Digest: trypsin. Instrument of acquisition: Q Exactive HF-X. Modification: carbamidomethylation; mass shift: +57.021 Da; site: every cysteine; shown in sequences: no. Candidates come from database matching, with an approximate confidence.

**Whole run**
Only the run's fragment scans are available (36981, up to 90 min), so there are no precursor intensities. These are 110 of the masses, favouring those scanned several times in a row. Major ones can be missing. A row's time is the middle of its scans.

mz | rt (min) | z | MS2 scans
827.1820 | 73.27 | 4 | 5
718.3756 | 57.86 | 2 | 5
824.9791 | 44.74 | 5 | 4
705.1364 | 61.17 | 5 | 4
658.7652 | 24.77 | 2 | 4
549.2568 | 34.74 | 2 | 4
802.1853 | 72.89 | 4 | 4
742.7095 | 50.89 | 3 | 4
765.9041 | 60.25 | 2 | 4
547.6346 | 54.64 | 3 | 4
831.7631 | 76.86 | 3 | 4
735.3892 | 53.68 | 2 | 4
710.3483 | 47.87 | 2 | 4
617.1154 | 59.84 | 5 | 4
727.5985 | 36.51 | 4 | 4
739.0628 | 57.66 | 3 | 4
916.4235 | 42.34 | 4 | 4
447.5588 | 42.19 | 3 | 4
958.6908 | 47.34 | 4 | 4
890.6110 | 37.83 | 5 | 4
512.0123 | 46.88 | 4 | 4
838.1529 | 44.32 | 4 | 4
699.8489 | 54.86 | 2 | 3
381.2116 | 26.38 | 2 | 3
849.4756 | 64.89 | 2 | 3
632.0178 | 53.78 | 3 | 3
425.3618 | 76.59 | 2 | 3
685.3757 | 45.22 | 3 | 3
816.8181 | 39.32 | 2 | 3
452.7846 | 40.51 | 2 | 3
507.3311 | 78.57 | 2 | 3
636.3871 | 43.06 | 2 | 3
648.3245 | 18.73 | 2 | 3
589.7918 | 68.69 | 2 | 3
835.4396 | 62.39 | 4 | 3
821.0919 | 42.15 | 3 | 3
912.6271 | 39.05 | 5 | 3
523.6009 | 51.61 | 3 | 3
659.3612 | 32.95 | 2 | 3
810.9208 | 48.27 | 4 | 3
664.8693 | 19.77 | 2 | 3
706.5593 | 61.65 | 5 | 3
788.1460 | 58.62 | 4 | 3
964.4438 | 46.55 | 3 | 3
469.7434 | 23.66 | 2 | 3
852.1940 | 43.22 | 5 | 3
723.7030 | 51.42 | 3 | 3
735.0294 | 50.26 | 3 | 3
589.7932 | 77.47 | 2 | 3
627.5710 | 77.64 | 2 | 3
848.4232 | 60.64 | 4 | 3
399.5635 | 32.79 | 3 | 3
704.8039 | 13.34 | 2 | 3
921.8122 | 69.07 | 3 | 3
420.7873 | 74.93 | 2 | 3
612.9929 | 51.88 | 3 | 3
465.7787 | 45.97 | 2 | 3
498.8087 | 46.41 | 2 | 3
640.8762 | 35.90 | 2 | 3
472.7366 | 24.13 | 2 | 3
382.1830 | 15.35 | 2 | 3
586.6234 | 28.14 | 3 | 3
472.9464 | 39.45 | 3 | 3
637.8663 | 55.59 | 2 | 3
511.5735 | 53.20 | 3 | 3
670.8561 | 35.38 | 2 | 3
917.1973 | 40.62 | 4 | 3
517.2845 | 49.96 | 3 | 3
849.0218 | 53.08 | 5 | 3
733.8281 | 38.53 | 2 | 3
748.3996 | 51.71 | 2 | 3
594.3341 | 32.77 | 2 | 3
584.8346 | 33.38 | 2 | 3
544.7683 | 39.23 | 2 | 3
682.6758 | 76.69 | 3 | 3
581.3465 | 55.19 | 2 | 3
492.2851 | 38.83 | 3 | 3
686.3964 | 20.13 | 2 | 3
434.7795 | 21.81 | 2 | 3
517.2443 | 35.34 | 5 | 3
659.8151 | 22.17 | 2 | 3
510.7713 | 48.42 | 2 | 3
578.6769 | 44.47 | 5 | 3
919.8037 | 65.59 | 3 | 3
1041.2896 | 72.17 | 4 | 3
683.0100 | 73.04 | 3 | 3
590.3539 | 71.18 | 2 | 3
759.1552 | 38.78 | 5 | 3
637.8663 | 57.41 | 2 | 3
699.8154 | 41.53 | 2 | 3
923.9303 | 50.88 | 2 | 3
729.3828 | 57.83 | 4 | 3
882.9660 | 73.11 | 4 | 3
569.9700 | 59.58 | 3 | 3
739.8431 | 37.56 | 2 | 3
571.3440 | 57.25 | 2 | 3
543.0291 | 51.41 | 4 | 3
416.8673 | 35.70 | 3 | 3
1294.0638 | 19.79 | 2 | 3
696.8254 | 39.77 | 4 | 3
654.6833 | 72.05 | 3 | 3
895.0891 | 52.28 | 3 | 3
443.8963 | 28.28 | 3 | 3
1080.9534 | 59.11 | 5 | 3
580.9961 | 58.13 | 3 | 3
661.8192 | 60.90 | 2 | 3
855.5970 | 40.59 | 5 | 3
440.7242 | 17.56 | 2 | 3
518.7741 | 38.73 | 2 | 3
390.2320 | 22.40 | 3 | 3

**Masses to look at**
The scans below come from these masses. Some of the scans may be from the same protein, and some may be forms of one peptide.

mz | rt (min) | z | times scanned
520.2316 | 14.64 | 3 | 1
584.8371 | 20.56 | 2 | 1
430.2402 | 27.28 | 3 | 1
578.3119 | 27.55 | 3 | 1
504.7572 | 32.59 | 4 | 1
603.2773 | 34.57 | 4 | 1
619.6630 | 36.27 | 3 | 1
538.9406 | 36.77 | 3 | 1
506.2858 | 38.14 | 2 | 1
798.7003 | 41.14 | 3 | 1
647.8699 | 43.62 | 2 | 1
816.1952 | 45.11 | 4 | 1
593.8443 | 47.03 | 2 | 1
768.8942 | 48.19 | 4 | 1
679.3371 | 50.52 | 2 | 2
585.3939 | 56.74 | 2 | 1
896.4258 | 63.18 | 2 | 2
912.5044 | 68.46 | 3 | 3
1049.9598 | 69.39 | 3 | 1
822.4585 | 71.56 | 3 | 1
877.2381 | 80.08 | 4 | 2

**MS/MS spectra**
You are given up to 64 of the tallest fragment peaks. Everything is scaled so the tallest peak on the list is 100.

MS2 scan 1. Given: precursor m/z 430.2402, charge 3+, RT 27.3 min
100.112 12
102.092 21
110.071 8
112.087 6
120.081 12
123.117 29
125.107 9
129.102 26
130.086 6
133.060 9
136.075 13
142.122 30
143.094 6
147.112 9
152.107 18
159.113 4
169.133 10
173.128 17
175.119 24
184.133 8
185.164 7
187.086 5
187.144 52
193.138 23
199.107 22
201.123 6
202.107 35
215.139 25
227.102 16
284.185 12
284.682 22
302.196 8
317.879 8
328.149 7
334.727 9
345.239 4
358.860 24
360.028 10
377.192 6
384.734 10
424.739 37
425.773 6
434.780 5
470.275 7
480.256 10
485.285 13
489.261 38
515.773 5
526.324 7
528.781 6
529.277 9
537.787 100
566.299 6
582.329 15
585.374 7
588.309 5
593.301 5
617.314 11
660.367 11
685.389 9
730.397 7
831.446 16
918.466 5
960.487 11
Ranked matches:
#1 LTPETLTRW[Oxidation]R (0.90)
Annotated peaks:
y1 175.119
y2 377.192
y6^2 424.739
y7^2 489.261
y8^2 537.787
y8^3 358.860
y9^2 588.309
b2 215.139
y4-17 617.314
y5-17 730.397
y6-17 831.446
y7-17 960.487
y7-18^2 480.256
y8-18^2 528.781
y8-17^2 529.277
a2 187.144
TPE internal 328.149
imm R-17 112.087

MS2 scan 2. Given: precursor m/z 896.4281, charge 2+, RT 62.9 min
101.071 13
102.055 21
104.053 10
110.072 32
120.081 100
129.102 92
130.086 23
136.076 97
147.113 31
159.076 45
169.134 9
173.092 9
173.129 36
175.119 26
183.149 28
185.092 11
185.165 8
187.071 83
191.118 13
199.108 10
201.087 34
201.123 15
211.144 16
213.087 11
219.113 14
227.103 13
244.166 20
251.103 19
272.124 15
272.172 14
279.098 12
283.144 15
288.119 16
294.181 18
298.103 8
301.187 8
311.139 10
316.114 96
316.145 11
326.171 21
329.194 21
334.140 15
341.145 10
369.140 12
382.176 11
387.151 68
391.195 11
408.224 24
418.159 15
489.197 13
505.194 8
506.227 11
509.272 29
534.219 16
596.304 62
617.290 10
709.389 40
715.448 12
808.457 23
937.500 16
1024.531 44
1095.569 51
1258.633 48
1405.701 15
Ranked matches:
#1 DAEAFYASEVLSTNFK (0.99)
Annotated peaks:
y1 147.113
y2 294.181
y3 408.224
y4 509.272
y5 596.304
y6 709.389
y7 808.457
y8 937.500
y9 1024.531
y10 1095.569
y11 1258.633
y12 1405.701
b2 187.071
b3 316.114
b4 387.151
b5 534.219
y1-18 129.102
y1-17 130.086
y3-17 391.195
b3-18 298.103
b4-18 369.140
a2 159.076
a3 288.119
a5 506.227
AE-28 internal 173.092
LS-28 internal 173.129
AF-28 internal 191.118
AE internal 201.087
LS internal 201.123
AF internal 219.113
AEA internal 272.124
FY-28 internal 283.144
FY internal 311.139
AFY internal 382.176
imm E 102.055
imm F 120.081
imm Y 136.076

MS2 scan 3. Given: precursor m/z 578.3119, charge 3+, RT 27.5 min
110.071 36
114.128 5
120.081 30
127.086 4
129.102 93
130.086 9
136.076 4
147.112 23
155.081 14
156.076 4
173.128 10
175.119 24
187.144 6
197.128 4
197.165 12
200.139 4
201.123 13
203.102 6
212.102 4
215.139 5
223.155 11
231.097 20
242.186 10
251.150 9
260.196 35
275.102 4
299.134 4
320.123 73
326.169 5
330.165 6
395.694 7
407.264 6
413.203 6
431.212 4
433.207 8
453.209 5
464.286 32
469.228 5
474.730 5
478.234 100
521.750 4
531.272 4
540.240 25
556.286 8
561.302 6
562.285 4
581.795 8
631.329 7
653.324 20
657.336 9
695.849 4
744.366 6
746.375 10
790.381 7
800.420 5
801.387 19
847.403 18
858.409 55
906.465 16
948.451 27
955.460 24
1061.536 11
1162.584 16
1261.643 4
Ranked matches:
#1 KITEVTLTGHISYDR (0.99)
Annotated peaks:
y1 175.119
y3 453.209
y4 540.240
y5 653.324
y6 790.381
y6^2 395.694
y7 847.403
y8 948.451
y8^2 474.730
y9 1061.536
y9^2 531.272
y10 1162.584
y10^2 581.795
y11 1261.643
y11^2 631.329
y12^2 695.849
y13^2 746.375
b2 242.186
TEV internal 330.165
TEVT internal 431.212
imm H 110.071
imm Y 136.076
Further peaks fit a co-eluting peptide: LSPGGSTAFYR (2+, m/z 578.29): b2 201.123, y4 556.286, y5 657.336, y6 744.366, y7 801.387, y8 858.409, y9 955.460

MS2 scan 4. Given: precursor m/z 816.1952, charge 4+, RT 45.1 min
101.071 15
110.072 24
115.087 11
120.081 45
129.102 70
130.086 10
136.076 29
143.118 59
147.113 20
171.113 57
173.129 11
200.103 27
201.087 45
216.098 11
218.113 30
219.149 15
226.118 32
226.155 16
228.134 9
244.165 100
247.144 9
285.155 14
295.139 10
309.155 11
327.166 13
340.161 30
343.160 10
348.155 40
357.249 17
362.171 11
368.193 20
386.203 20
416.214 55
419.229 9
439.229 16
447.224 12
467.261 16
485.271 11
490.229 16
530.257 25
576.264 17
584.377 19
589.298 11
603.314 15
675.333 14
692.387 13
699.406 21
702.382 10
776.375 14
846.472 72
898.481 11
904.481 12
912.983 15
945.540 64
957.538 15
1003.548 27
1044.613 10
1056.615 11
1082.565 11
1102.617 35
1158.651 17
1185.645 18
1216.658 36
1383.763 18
Ranked matches:
#1 VANTVIQTK[Hex]VVNHSPQPQNVVFDVQIPK (0.80)
#2 anything else (0.20)
Annotated peaks:
y1 147.113
y2 244.165
y3 357.249
y5 584.377
y6 699.406
y7 846.472
y8 945.540
y9 1044.613
y10 1158.651
y12 1383.763
y12^2 692.387
b2 171.113
b3 285.155
b4 386.203
b5 485.271
y1-18 129.102
y1-17 130.086
y2-18 226.155
b4-18 368.193
b5-18 467.261
a2 143.118
NT internal 216.098
VF-28 internal 219.149
PQ internal 226.118
VQ internal 228.134
VF internal 247.144
PQN internal 340.161
DVQ internal 343.160
VFD internal 362.171
PQNV internal 439.229
FDVQ internal 490.229
imm Q 101.071
imm H 110.072
imm F 120.081

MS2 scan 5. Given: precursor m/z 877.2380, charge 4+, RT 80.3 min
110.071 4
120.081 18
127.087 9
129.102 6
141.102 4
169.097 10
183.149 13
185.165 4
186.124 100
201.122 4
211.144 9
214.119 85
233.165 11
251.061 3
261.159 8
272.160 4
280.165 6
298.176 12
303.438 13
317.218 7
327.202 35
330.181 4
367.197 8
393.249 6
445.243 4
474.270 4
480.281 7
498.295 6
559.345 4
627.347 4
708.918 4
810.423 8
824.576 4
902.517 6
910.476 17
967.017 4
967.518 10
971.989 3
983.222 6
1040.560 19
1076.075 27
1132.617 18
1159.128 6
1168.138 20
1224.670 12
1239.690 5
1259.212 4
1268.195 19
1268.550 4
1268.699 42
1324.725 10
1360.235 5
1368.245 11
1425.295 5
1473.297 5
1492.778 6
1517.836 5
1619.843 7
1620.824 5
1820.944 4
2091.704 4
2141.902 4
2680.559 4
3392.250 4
Ranked matches:
#1 NVIFSPLSISIALAFLSLGAHDHTVTEILEGLK (0.99)
Annotated peaks:
y3 317.218
y5 559.345
y8 902.517
y11 1239.690
y15 1619.843
y15^2 810.423
y17^2 910.476
y18^2 967.017
y19^2 1040.560
y20^2 1076.075
y21^2 1132.617
y22^2 1168.138
y23^2 1224.670
y24^2 1268.195
y25^2 1324.725
y26^2 1368.245
y28^2 1473.297
b2 214.119
b3 327.202
b4 474.270
y1-18 129.102
y22-18^2 1159.128
a2 186.124
PL-28 internal 183.149
LS internal 201.122
PL internal 211.144
IF-28 internal 233.165
IF internal 261.159
SIA internal 272.160
SPL-18 internal 280.165
SPL internal 298.176
IFSP internal 445.243
PLSIS internal 498.295
imm H 110.071
imm F 120.081
y24^2+i 1268.699

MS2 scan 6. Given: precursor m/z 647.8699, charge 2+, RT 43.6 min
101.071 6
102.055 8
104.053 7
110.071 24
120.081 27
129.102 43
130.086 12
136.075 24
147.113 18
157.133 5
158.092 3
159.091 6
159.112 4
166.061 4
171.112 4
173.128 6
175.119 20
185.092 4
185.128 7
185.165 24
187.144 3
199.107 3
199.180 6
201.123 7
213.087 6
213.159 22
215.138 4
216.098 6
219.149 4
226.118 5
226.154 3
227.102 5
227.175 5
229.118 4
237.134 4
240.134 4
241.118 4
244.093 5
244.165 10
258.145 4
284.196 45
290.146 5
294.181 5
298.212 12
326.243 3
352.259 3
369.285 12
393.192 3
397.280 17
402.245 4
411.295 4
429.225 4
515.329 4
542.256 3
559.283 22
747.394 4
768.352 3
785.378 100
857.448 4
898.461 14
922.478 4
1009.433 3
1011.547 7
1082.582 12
Ranked matches:
#1 LVALIPEPSAER (0.99)
Annotated peaks:
y1 175.119
y5 559.283
y7 785.378
y7^2 393.192
y8 898.461
y9 1011.547
y10 1082.582
b2 213.159
b3 284.196
b4 397.280
y1-17 158.092
y5-17 542.256
y7-17 768.352
a2 185.165
a4 369.285
AL-28 internal 157.133
VA internal 171.112
PS internal 185.092
AL internal 185.128
PE-28 internal 199.107
LI-28 internal 199.180
PE internal 227.102
LI internal 227.175
ALI internal 298.212
imm E 102.055

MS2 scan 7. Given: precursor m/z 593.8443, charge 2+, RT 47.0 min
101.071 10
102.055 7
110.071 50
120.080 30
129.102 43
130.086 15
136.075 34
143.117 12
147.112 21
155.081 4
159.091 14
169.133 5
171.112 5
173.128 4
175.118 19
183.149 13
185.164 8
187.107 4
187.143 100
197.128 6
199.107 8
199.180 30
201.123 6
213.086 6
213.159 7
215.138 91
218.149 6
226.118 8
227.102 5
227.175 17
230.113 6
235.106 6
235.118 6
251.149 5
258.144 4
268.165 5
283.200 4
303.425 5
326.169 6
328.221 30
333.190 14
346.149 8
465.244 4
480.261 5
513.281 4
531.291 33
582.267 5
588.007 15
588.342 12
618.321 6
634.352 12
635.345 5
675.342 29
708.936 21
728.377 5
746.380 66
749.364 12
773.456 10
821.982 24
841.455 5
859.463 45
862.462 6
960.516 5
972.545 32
Ranked matches:
#1 TLLLAGSPTWK (0.99)
Annotated peaks:
y1 147.112
y2 333.190
y4 531.291
y5 618.321
y6 675.342
y7 746.380
y8 859.463
y9 972.545
b2 215.138
b3 328.221
y1-18 129.102
y1-17 130.086
y4-18 513.281
y8-18 841.455
b2-18 197.128
a2 187.143
PT-28 internal 171.112
PT internal 199.107
LL-28 internal 199.180
LL internal 227.175
imm W 159.091

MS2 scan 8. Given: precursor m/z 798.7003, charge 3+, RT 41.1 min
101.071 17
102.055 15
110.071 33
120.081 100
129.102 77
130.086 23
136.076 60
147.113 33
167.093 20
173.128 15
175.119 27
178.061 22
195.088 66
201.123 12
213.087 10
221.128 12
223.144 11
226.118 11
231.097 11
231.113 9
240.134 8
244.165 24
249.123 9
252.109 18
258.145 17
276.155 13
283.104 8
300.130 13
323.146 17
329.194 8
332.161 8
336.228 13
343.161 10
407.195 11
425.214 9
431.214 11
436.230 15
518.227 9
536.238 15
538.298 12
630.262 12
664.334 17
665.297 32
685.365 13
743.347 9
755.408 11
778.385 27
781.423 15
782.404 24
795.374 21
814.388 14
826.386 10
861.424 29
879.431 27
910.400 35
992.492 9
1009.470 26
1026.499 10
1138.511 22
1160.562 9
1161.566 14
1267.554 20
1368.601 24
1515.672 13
Ranked matches:
#1 GHGAINDLTFTEEVDMKEMEK (0.99)
Annotated peaks:
y1 147.113
y2 276.155
y3 407.195
y4 536.238
y5 664.334
y6 795.374
y7 910.400
y8 1009.470
y9 1138.511
y10 1267.554
y11 1368.601
y12 1515.672
b2 195.088
b3 252.109
b4 323.146
b5 436.230
b7 665.297
b8 778.385
b9 879.431
b10 1026.499
y1-18 129.102
y1-17 130.086
y2-18 258.145
y4-18 518.227
b9-18 861.424
b9-18^2 431.214
a2 167.093
TE-18 internal 213.087
TF-28 internal 221.128
TE internal 231.097
TF-18 internal 231.113
TF internal 249.123
IND internal 343.161
imm E 102.055
imm H 110.071
imm F 120.081

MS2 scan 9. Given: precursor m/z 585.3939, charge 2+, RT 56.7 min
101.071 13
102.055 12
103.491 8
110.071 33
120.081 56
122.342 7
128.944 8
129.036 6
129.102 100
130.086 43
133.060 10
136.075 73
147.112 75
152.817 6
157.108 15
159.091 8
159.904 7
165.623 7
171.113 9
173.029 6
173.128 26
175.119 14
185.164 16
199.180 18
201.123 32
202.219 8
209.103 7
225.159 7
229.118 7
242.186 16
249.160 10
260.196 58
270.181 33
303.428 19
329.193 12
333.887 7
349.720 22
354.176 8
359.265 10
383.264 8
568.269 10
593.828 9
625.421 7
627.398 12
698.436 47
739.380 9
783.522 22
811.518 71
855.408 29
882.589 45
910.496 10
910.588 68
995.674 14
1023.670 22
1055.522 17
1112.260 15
Ranked matches:
#1 RPFLIAIVLK (0.99)
Annotated peaks:
y1 147.112
y2 260.196
y3 359.265
b5 627.398
b6 698.436
b6^2 349.720
b7 811.518
b8 910.588
b9 1023.670
y1-18 129.102
y1-17 130.086
y2-18 242.186
a7 783.522
a8 882.589
a9 995.674
imm F 120.081

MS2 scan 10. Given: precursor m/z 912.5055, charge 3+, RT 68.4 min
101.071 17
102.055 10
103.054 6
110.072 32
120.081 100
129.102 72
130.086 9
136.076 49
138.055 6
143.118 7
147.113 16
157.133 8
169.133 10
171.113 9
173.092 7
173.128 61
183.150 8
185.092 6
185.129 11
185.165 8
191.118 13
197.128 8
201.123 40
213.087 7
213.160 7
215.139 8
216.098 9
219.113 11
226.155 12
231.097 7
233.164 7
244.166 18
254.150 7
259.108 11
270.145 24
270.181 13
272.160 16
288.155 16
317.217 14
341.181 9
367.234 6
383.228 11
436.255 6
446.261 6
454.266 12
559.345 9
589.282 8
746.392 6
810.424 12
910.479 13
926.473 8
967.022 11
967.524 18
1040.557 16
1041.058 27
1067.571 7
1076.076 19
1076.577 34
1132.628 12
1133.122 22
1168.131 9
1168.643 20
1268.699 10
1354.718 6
Compared with scan 5, the neutral mass is about 770.43 Da lighter. The peaks in common include scan 5's y3, y5, y15^2, y17^2, y18^2, y19^2, y20^2 and y22^2.
Ranked matches:
#1 SISIALAFLSLGAHDHTVTEILEGLK (0.99)
Annotated peaks:
y1 147.113
y3 317.217
y4 446.261
y5 559.345
y12 1354.718
y13^2 746.392
y15^2 810.424
y17^2 910.479
y18^2 967.022
y19^2 1040.557
y20^2 1076.076
y22^2 1168.131
b2 201.123
b3 288.155
y1-18 129.102
y1-17 130.086
y20-17^2 1067.571
b3-18 270.145
b4-18 383.228
b5-18 454.266
a2 173.128
LG-28 internal 143.118
IA-28 internal 157.133
LG internal 171.113
IA internal 185.129
AF-28 internal 191.118
TE-18 internal 213.087
AF internal 219.113
TE internal 231.097
SIA-18 internal 254.150
SIA internal 272.160
imm E 102.055
imm H 110.072
imm F 120.081
y18^2+i 967.524
y19^2+i 1041.058
y20^2+i 1076.577
y22^2+i 1168.643

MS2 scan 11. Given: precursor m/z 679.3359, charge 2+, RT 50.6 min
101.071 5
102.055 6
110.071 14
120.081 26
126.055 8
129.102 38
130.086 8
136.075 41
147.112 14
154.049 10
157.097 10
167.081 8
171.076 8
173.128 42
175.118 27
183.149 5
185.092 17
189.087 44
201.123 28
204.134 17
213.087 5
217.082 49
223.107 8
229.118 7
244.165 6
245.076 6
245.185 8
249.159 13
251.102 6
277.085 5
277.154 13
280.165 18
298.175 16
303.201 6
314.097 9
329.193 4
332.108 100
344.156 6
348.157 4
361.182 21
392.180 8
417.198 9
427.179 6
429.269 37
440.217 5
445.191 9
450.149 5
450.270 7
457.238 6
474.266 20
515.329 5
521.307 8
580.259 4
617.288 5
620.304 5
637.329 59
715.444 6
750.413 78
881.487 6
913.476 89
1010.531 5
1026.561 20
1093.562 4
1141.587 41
Ranked matches:
#1 SEDLYLYLGER (0.99)
Annotated peaks:
y1 175.118
y3 361.182
y4 474.266
y5 637.329
y6 750.413
y7 913.476
y7^2 457.238
y8 1026.561
y9 1141.587
b2 217.082
b3 332.108
b4 445.191
y3-17 344.156
y5-17 620.304
b3-18 314.097
b4-18 427.179
a2 189.087
a4 417.198
DL-28 internal 201.123
DL internal 229.118
ED internal 245.076
LY-28 internal 249.159
LY internal 277.154
DLY internal 392.180
YLY internal 440.217
imm E 102.055
imm Y 136.075

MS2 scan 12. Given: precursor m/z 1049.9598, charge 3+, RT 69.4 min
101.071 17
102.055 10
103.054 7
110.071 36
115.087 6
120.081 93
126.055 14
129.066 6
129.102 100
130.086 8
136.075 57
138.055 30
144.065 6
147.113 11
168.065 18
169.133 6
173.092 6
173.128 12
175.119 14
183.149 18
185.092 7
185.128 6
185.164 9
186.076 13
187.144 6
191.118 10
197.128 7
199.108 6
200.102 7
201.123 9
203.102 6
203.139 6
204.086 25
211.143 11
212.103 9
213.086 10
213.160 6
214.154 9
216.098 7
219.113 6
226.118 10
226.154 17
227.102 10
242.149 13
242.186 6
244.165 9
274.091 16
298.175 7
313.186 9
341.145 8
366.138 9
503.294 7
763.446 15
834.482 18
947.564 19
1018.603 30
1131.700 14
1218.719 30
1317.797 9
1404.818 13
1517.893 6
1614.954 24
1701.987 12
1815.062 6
Ranked matches:
#1 QLALKNPNKNVILSPLSVSIALAFLSLGAR (0.99)
Annotated peaks:
y1 175.119
y5 503.294
y7 763.446
y8 834.482
y9 947.564
y10 1018.603
y11 1131.700
y12 1218.719
y13 1317.797
y14 1404.818
y15 1517.893
y16 1614.954
y17 1701.987
y18 1815.062
b2 242.149
b3 313.186
a1 101.071
a2 214.154
LSP internal 298.175
imm F 120.081

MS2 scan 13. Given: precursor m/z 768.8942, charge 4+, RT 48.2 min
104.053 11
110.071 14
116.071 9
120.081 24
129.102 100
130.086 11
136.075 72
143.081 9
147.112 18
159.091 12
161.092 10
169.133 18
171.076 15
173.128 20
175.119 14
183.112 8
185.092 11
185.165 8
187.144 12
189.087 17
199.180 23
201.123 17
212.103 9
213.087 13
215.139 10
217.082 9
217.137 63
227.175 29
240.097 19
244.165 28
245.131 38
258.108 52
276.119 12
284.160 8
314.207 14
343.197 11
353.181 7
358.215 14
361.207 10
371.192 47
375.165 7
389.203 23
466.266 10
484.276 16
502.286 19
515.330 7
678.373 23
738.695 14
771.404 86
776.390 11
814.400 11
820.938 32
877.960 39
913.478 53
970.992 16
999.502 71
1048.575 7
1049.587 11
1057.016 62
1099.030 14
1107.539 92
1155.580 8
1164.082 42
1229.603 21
Ranked matches:
#1 STSIIIMLTDGDANVGESRPEKIQENVR (0.99)
Annotated peaks:
y1 175.119
y11^2 678.373
y13^2 771.404
y14^2 820.938
y15^2 877.960
y16^2 913.478
y17^2 970.992
y18^2 999.502
y19^2 1057.016
y20^2 1107.539
y20^3 738.695
y21^2 1164.082
y21^3 776.390
y22^2 1229.603
b2 189.087
b3 276.119
b4 389.203
b5 502.286
y20-17^2 1099.030
b2-18 171.076
b3-18 258.108
b4-18 371.192
b5-18 484.276
a2 161.092
a4 361.207
SI-28 internal 173.128
SI-18 internal 183.112
LT-28 internal 187.144
II-28 internal 199.180
SI internal 201.123
LT internal 215.139
TD internal 217.082
IM-28 internal 217.137
II internal 227.175
IM internal 245.131
SII internal 314.207
IIM internal 358.215
imm M 104.053

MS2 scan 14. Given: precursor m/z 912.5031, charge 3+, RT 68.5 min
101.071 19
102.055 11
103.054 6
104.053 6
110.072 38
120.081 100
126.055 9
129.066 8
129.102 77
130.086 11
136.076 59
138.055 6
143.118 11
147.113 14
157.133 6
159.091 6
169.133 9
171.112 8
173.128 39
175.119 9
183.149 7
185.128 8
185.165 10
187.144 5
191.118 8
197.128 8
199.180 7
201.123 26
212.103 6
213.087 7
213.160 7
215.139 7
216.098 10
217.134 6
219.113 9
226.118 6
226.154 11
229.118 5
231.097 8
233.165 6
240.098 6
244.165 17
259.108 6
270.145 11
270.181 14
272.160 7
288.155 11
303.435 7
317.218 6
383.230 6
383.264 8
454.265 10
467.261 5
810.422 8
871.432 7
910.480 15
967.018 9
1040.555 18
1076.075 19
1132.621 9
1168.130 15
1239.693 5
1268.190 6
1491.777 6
Same precursor as scan 10 and at about the same time. The peaks in common include scan 10's y1, y3, y15^2, y17^2, y18^2, y19^2, y20^2 and y22^2.
Ranked matches:
#1 SISIALAFLSLGAHDHTVTEILEGLK (0.99)
Annotated peaks:
y1 147.113
y3 317.218
y11 1239.693
y13 1491.777
y15^2 810.422
y17^2 910.480
y18^2 967.018
y19^2 1040.555
y20^2 1076.075
y21^2 1132.621
y22^2 1168.130
y24^2 1268.190
b2 201.123
b3 288.155
y1-18 129.102
y1-17 130.086
b3-18 270.145
b4-18 383.230
b5-18 454.265
a2 173.128
GA-28 internal 101.071
GA internal 129.066
LG-28 internal 143.118
IA-28 internal 157.133
LG internal 171.112
IA internal 185.128
AF-28 internal 191.118
TE-18 internal 213.087
AF internal 219.113
TE internal 231.097
SIA internal 272.160
imm E 102.055
imm H 110.072
imm F 120.081

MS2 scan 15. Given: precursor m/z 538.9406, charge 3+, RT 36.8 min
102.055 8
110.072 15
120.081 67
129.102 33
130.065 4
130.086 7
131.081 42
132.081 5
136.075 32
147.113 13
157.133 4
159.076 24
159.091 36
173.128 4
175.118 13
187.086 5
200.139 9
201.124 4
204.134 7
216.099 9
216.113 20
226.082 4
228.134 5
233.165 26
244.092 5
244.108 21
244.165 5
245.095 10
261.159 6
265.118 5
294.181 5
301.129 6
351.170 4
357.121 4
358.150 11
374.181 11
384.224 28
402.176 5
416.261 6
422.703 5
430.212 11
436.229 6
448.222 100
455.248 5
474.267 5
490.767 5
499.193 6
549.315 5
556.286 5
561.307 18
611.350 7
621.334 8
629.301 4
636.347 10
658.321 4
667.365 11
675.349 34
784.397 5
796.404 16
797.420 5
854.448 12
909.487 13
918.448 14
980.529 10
Ranked matches:
#1 FLENMALENHGLAR (0.98)
Annotated peaks:
y1 175.118
y4 416.261
y6 667.365
y7 796.404
y8 909.487
y8^2 455.248
y9 980.529
y9^2 490.767
y10^2 556.286
b2 261.159
a2 233.165
NMAL internal 430.212
imm E 102.055
imm H 110.072
imm F 120.081

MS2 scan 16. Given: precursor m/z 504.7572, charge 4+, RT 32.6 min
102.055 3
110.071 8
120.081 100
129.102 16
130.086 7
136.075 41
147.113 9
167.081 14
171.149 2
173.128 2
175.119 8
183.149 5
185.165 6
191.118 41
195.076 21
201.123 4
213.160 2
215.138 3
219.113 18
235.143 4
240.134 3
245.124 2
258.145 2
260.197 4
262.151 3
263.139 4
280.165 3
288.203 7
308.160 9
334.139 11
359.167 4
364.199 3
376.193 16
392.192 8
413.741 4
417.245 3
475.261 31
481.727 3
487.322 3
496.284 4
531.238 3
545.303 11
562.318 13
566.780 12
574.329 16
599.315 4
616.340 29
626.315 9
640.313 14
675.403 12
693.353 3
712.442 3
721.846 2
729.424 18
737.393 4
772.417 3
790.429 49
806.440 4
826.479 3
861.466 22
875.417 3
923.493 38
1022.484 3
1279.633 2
Ranked matches:
#1 KEPAHHDFLGFYVVNSR (0.99)
Annotated peaks:
y1 175.119
y2 262.151
y3 376.193
y4 475.261
y5 574.329
y6 737.393
b2 258.145
b8^2 481.727
b10^2 566.780
b11^2 640.313
b12^2 721.846
y2-17 245.124
y3-17 359.167
b2-18 240.134
imm E 102.055
imm H 110.071
imm F 120.081
imm Y 136.075
Further peaks fit a co-eluting peptide: FADLSNTLK (2+, m/z 504.77): y1 147.113, b2 219.113, y2 260.197, b3 334.139, y5 562.318, y6 675.403, y7 790.429, y8 861.466

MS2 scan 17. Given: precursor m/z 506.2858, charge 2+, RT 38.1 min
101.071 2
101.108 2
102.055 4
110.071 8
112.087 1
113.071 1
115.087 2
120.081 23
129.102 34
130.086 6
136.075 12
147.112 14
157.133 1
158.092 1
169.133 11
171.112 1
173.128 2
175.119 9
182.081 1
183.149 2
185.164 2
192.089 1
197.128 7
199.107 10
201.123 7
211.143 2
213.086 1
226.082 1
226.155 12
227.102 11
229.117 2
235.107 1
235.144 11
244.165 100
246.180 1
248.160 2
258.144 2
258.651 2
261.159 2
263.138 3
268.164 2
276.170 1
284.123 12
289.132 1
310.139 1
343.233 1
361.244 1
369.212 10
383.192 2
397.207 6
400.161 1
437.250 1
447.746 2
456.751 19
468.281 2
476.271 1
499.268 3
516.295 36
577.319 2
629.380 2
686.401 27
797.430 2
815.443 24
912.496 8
Ranked matches:
#1 VPEGIPIMR (0.99)
Annotated peaks:
y1 175.119
y4 516.295
y4^2 258.651
y5 629.380
y6 686.401
y7 815.443
y8 912.496
y8^2 456.751
b2 197.128
b4 383.192
y1-17 158.092
y2-17 289.132
y4-17 499.268
y7-18 797.430
y8-18^2 447.746
a2 169.133
GIP internal 268.164
PEG internal 284.123
PEGI internal 397.207
imm E 102.055
imm R-17 112.087

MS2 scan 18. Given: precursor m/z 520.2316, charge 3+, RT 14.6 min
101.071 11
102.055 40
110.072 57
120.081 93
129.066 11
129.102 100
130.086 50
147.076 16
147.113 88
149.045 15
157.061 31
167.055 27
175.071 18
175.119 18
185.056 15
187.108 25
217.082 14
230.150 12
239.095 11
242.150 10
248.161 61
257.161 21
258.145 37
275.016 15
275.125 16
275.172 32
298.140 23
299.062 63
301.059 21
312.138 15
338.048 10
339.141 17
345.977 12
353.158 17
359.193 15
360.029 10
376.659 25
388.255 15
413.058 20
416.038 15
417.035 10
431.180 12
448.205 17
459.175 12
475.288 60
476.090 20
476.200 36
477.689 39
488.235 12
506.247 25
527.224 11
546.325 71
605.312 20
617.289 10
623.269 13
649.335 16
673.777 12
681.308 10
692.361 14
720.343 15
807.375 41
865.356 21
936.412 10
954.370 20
Ranked matches:
#1 SNHHFESDVEETK (0.99)
Annotated peaks:
y1 147.113
y2 248.161
y4 506.247
y5 605.312
y6 720.343
y7 807.375
y8 936.412
b3 339.141
b4 476.200
b5 623.269
b5^2 312.138
b6^2 376.659
b8 954.370
b8^2 477.689
b9^2 527.224
y1-18 129.102
y1-17 130.086
y2-18 230.150
y3-18 359.193
y4-18 488.235
b2-17 185.056
b4-17 459.175
a4 448.205
ES internal 217.082
HH internal 275.125
ESDV internal 431.180
imm E 102.055
imm H 110.072
imm F 120.081

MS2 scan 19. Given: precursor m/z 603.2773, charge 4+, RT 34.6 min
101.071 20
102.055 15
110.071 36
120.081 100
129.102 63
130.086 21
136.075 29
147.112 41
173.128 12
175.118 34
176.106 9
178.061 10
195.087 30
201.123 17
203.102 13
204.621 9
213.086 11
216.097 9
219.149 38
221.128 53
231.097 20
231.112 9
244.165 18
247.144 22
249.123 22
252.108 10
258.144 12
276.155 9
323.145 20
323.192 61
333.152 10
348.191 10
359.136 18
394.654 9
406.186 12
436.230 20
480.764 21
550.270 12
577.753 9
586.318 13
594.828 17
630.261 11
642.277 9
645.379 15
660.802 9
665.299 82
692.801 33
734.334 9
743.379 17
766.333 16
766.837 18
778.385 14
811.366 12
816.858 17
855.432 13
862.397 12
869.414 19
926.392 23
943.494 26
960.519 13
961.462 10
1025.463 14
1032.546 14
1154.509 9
Against scan 8, the neutral mass is about 16.00 Da heavier. Recurring here: that scan's b2, b3, b4, b5, b7, b8, y1 and y2. Shifted by that mass: scan 8's y6 to 811.366, y7 to 926.392, y8 to 1025.463, y9 to 1154.509.
Ranked matches:
#1 GHGAINDLTFTEEVDM[Oxidation]KEMEK (0.65)
#2 GHGAINDLTFTEEVDMKEM[Oxidation]EK (0.35)
Annotated peaks for the leading candidate:
y1 147.112
y2 276.155
y6 811.366
y6^2 406.186
y7 926.392
y8 1025.463
y9 1154.509
y9^2 577.753
y10^2 642.277
y11^2 692.801
y12^2 766.333
y13^2 816.858
b2 195.087
b3 252.108
b4 323.145
b5 436.230
b6 550.270
b7 665.299
b7^2 333.152
b8 778.385
y1-18 129.102
y1-17 130.086
y2-18 258.144
y8-64 961.462
y11-64^2 660.802
b9-17 862.397
b14-17^2 734.334
TE-28 internal 203.102
TE-18 internal 213.086
TF-28 internal 221.128
TE internal 231.097
TF-18 internal 231.112
TF internal 249.123
imm E 102.055
imm H 110.071
imm F 120.081
y12^2+i 766.837

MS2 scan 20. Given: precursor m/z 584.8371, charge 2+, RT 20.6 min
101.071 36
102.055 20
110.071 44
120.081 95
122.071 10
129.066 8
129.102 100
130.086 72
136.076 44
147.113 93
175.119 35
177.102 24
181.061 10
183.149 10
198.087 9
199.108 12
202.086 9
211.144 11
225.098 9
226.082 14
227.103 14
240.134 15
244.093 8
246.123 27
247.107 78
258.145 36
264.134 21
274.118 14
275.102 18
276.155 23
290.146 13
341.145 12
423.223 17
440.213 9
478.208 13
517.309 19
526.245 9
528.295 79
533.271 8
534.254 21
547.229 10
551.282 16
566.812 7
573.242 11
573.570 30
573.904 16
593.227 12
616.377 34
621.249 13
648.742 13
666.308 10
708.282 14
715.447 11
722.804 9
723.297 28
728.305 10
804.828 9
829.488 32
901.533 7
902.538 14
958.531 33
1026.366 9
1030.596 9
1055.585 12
Ranked matches:
#1 LPENVVVKDR (0.99)
Annotated peaks:
y1 175.119
y2 290.146
y4 517.309
y5 616.377
y6 715.447
y7 829.488
y8 958.531
y9 1055.585
y9^2 528.295
b2 211.144
a2 183.149
imm E 102.055

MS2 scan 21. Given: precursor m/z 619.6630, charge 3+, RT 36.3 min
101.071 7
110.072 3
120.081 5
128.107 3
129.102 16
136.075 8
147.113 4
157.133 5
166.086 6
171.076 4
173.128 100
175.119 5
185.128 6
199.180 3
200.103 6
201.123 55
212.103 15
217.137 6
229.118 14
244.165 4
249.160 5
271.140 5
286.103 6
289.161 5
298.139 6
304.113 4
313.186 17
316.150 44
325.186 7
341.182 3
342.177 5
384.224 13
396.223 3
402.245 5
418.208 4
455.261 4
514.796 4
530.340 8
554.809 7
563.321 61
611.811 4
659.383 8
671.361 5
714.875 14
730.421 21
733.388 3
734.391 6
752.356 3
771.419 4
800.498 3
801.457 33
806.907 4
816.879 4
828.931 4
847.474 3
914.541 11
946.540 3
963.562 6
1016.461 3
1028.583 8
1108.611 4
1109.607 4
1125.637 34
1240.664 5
Ranked matches:
#1 SLDLSTDPNLAAEKINR (0.99)
Annotated peaks:
y1 175.119
y2 289.161
y3 402.245
y4 530.340
y5 659.383
y6 730.421
y7 801.457
y8 914.541
y9 1028.583
y9^2 514.796
y10 1125.637
y10^2 563.321
y11 1240.664
y12^2 671.361
y13^2 714.875
y14^2 771.419
y15^2 828.931
b2 201.123
b3 316.150
y10-17 1108.611
y10-17^2 554.809
b3-18 298.139
a2 173.128
LA-28 internal 157.133
LA internal 185.128
PN internal 212.103
LD internal 229.118
STD-18 internal 286.103
STD internal 304.113
PNL internal 325.186
PNLA internal 396.223
y10-17+i 1109.607

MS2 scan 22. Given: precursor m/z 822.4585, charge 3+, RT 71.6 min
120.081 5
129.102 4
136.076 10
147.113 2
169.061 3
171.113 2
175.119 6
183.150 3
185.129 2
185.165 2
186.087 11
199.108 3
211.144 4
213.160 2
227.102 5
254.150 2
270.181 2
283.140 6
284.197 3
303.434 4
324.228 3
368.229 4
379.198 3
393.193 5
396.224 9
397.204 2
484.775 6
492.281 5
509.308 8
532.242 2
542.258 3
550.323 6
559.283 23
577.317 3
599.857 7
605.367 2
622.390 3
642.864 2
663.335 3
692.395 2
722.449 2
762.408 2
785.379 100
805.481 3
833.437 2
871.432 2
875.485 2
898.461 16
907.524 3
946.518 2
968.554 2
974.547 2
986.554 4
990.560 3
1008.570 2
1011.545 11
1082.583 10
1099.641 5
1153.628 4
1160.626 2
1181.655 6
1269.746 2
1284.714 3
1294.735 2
Relative to scan 6, the neutral mass is about 1170.63 Da heavier. Recurring here: scan 6's y1, y5, y7, y7^2, y8, y9 and y10.
Ranked matches:
#1 ANPLLIDAVTYLVALIPEPSAER (0.99)
Annotated peaks:
y1 175.119
y5 559.283
y7 785.379
y7^2 393.193
y8 898.461
y9 1011.545
y10 1082.583
y11 1181.655
y12 1294.735
b2 186.087
b3 283.140
b4 396.224
b5 509.308
b6 622.390
b9 907.524
b10 1008.570
b12 1284.714
y5-17 542.258
b2-17 169.061
b4-17 379.198
b5-17 492.281
b6-17 605.367
b10-18 990.560
b11-18 1153.628
a4 368.229
AV internal 171.113
PL-28 internal 183.150
AL internal 185.129
LV-28 internal 185.165
PE-28 internal 199.108
PL internal 211.144
LV internal 213.160
PE internal 227.102
LVA internal 284.197
PLL internal 324.228
imm Y 136.076

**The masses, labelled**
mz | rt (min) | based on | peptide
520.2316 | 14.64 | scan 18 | SNHHFESDVEETK
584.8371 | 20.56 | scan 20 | LPENVVVKDR
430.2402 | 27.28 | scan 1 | LTPETLTRW[Oxidation]R
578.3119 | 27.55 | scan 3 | KITEVTLTGHISYDR
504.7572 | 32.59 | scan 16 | KEPAHHDFLGFYVVNSR
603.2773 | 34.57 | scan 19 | GHGAINDLTFTEEVDM[Oxidation]KEMEK (site uncertain)
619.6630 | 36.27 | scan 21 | SLDLSTDPNLAAEKINR
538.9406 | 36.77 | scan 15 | FLENMALENHGLAR
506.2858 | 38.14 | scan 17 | VPEGIPIMR
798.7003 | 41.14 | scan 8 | GHGAINDLTFTEEVDMKEMEK
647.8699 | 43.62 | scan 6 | LVALIPEPSAER
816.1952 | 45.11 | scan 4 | VANTVIQTK[Hex]VVNHSPQPQNVVFDVQIPK (uncertain)
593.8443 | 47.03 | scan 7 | TLLLAGSPTWK
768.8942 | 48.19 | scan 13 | STSIIIMLTDGDANVGESRPEKIQENVR
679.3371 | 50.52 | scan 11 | SEDLYLYLGER
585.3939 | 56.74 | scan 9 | RPFLIAIVLK
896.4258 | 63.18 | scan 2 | DAEAFYASEVLSTNFK
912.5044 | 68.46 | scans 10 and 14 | SISIALAFLSLGAHDHTVTEILEGLK
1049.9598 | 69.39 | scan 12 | QLALKNPNKNVILSPLSVSIALAFLSLGAR
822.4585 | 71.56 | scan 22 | ANPLLIDAVTYLVALIPEPSAER
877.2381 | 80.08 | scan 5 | NVIFSPLSISIALAFLSLGAHDHTVTEILEGLK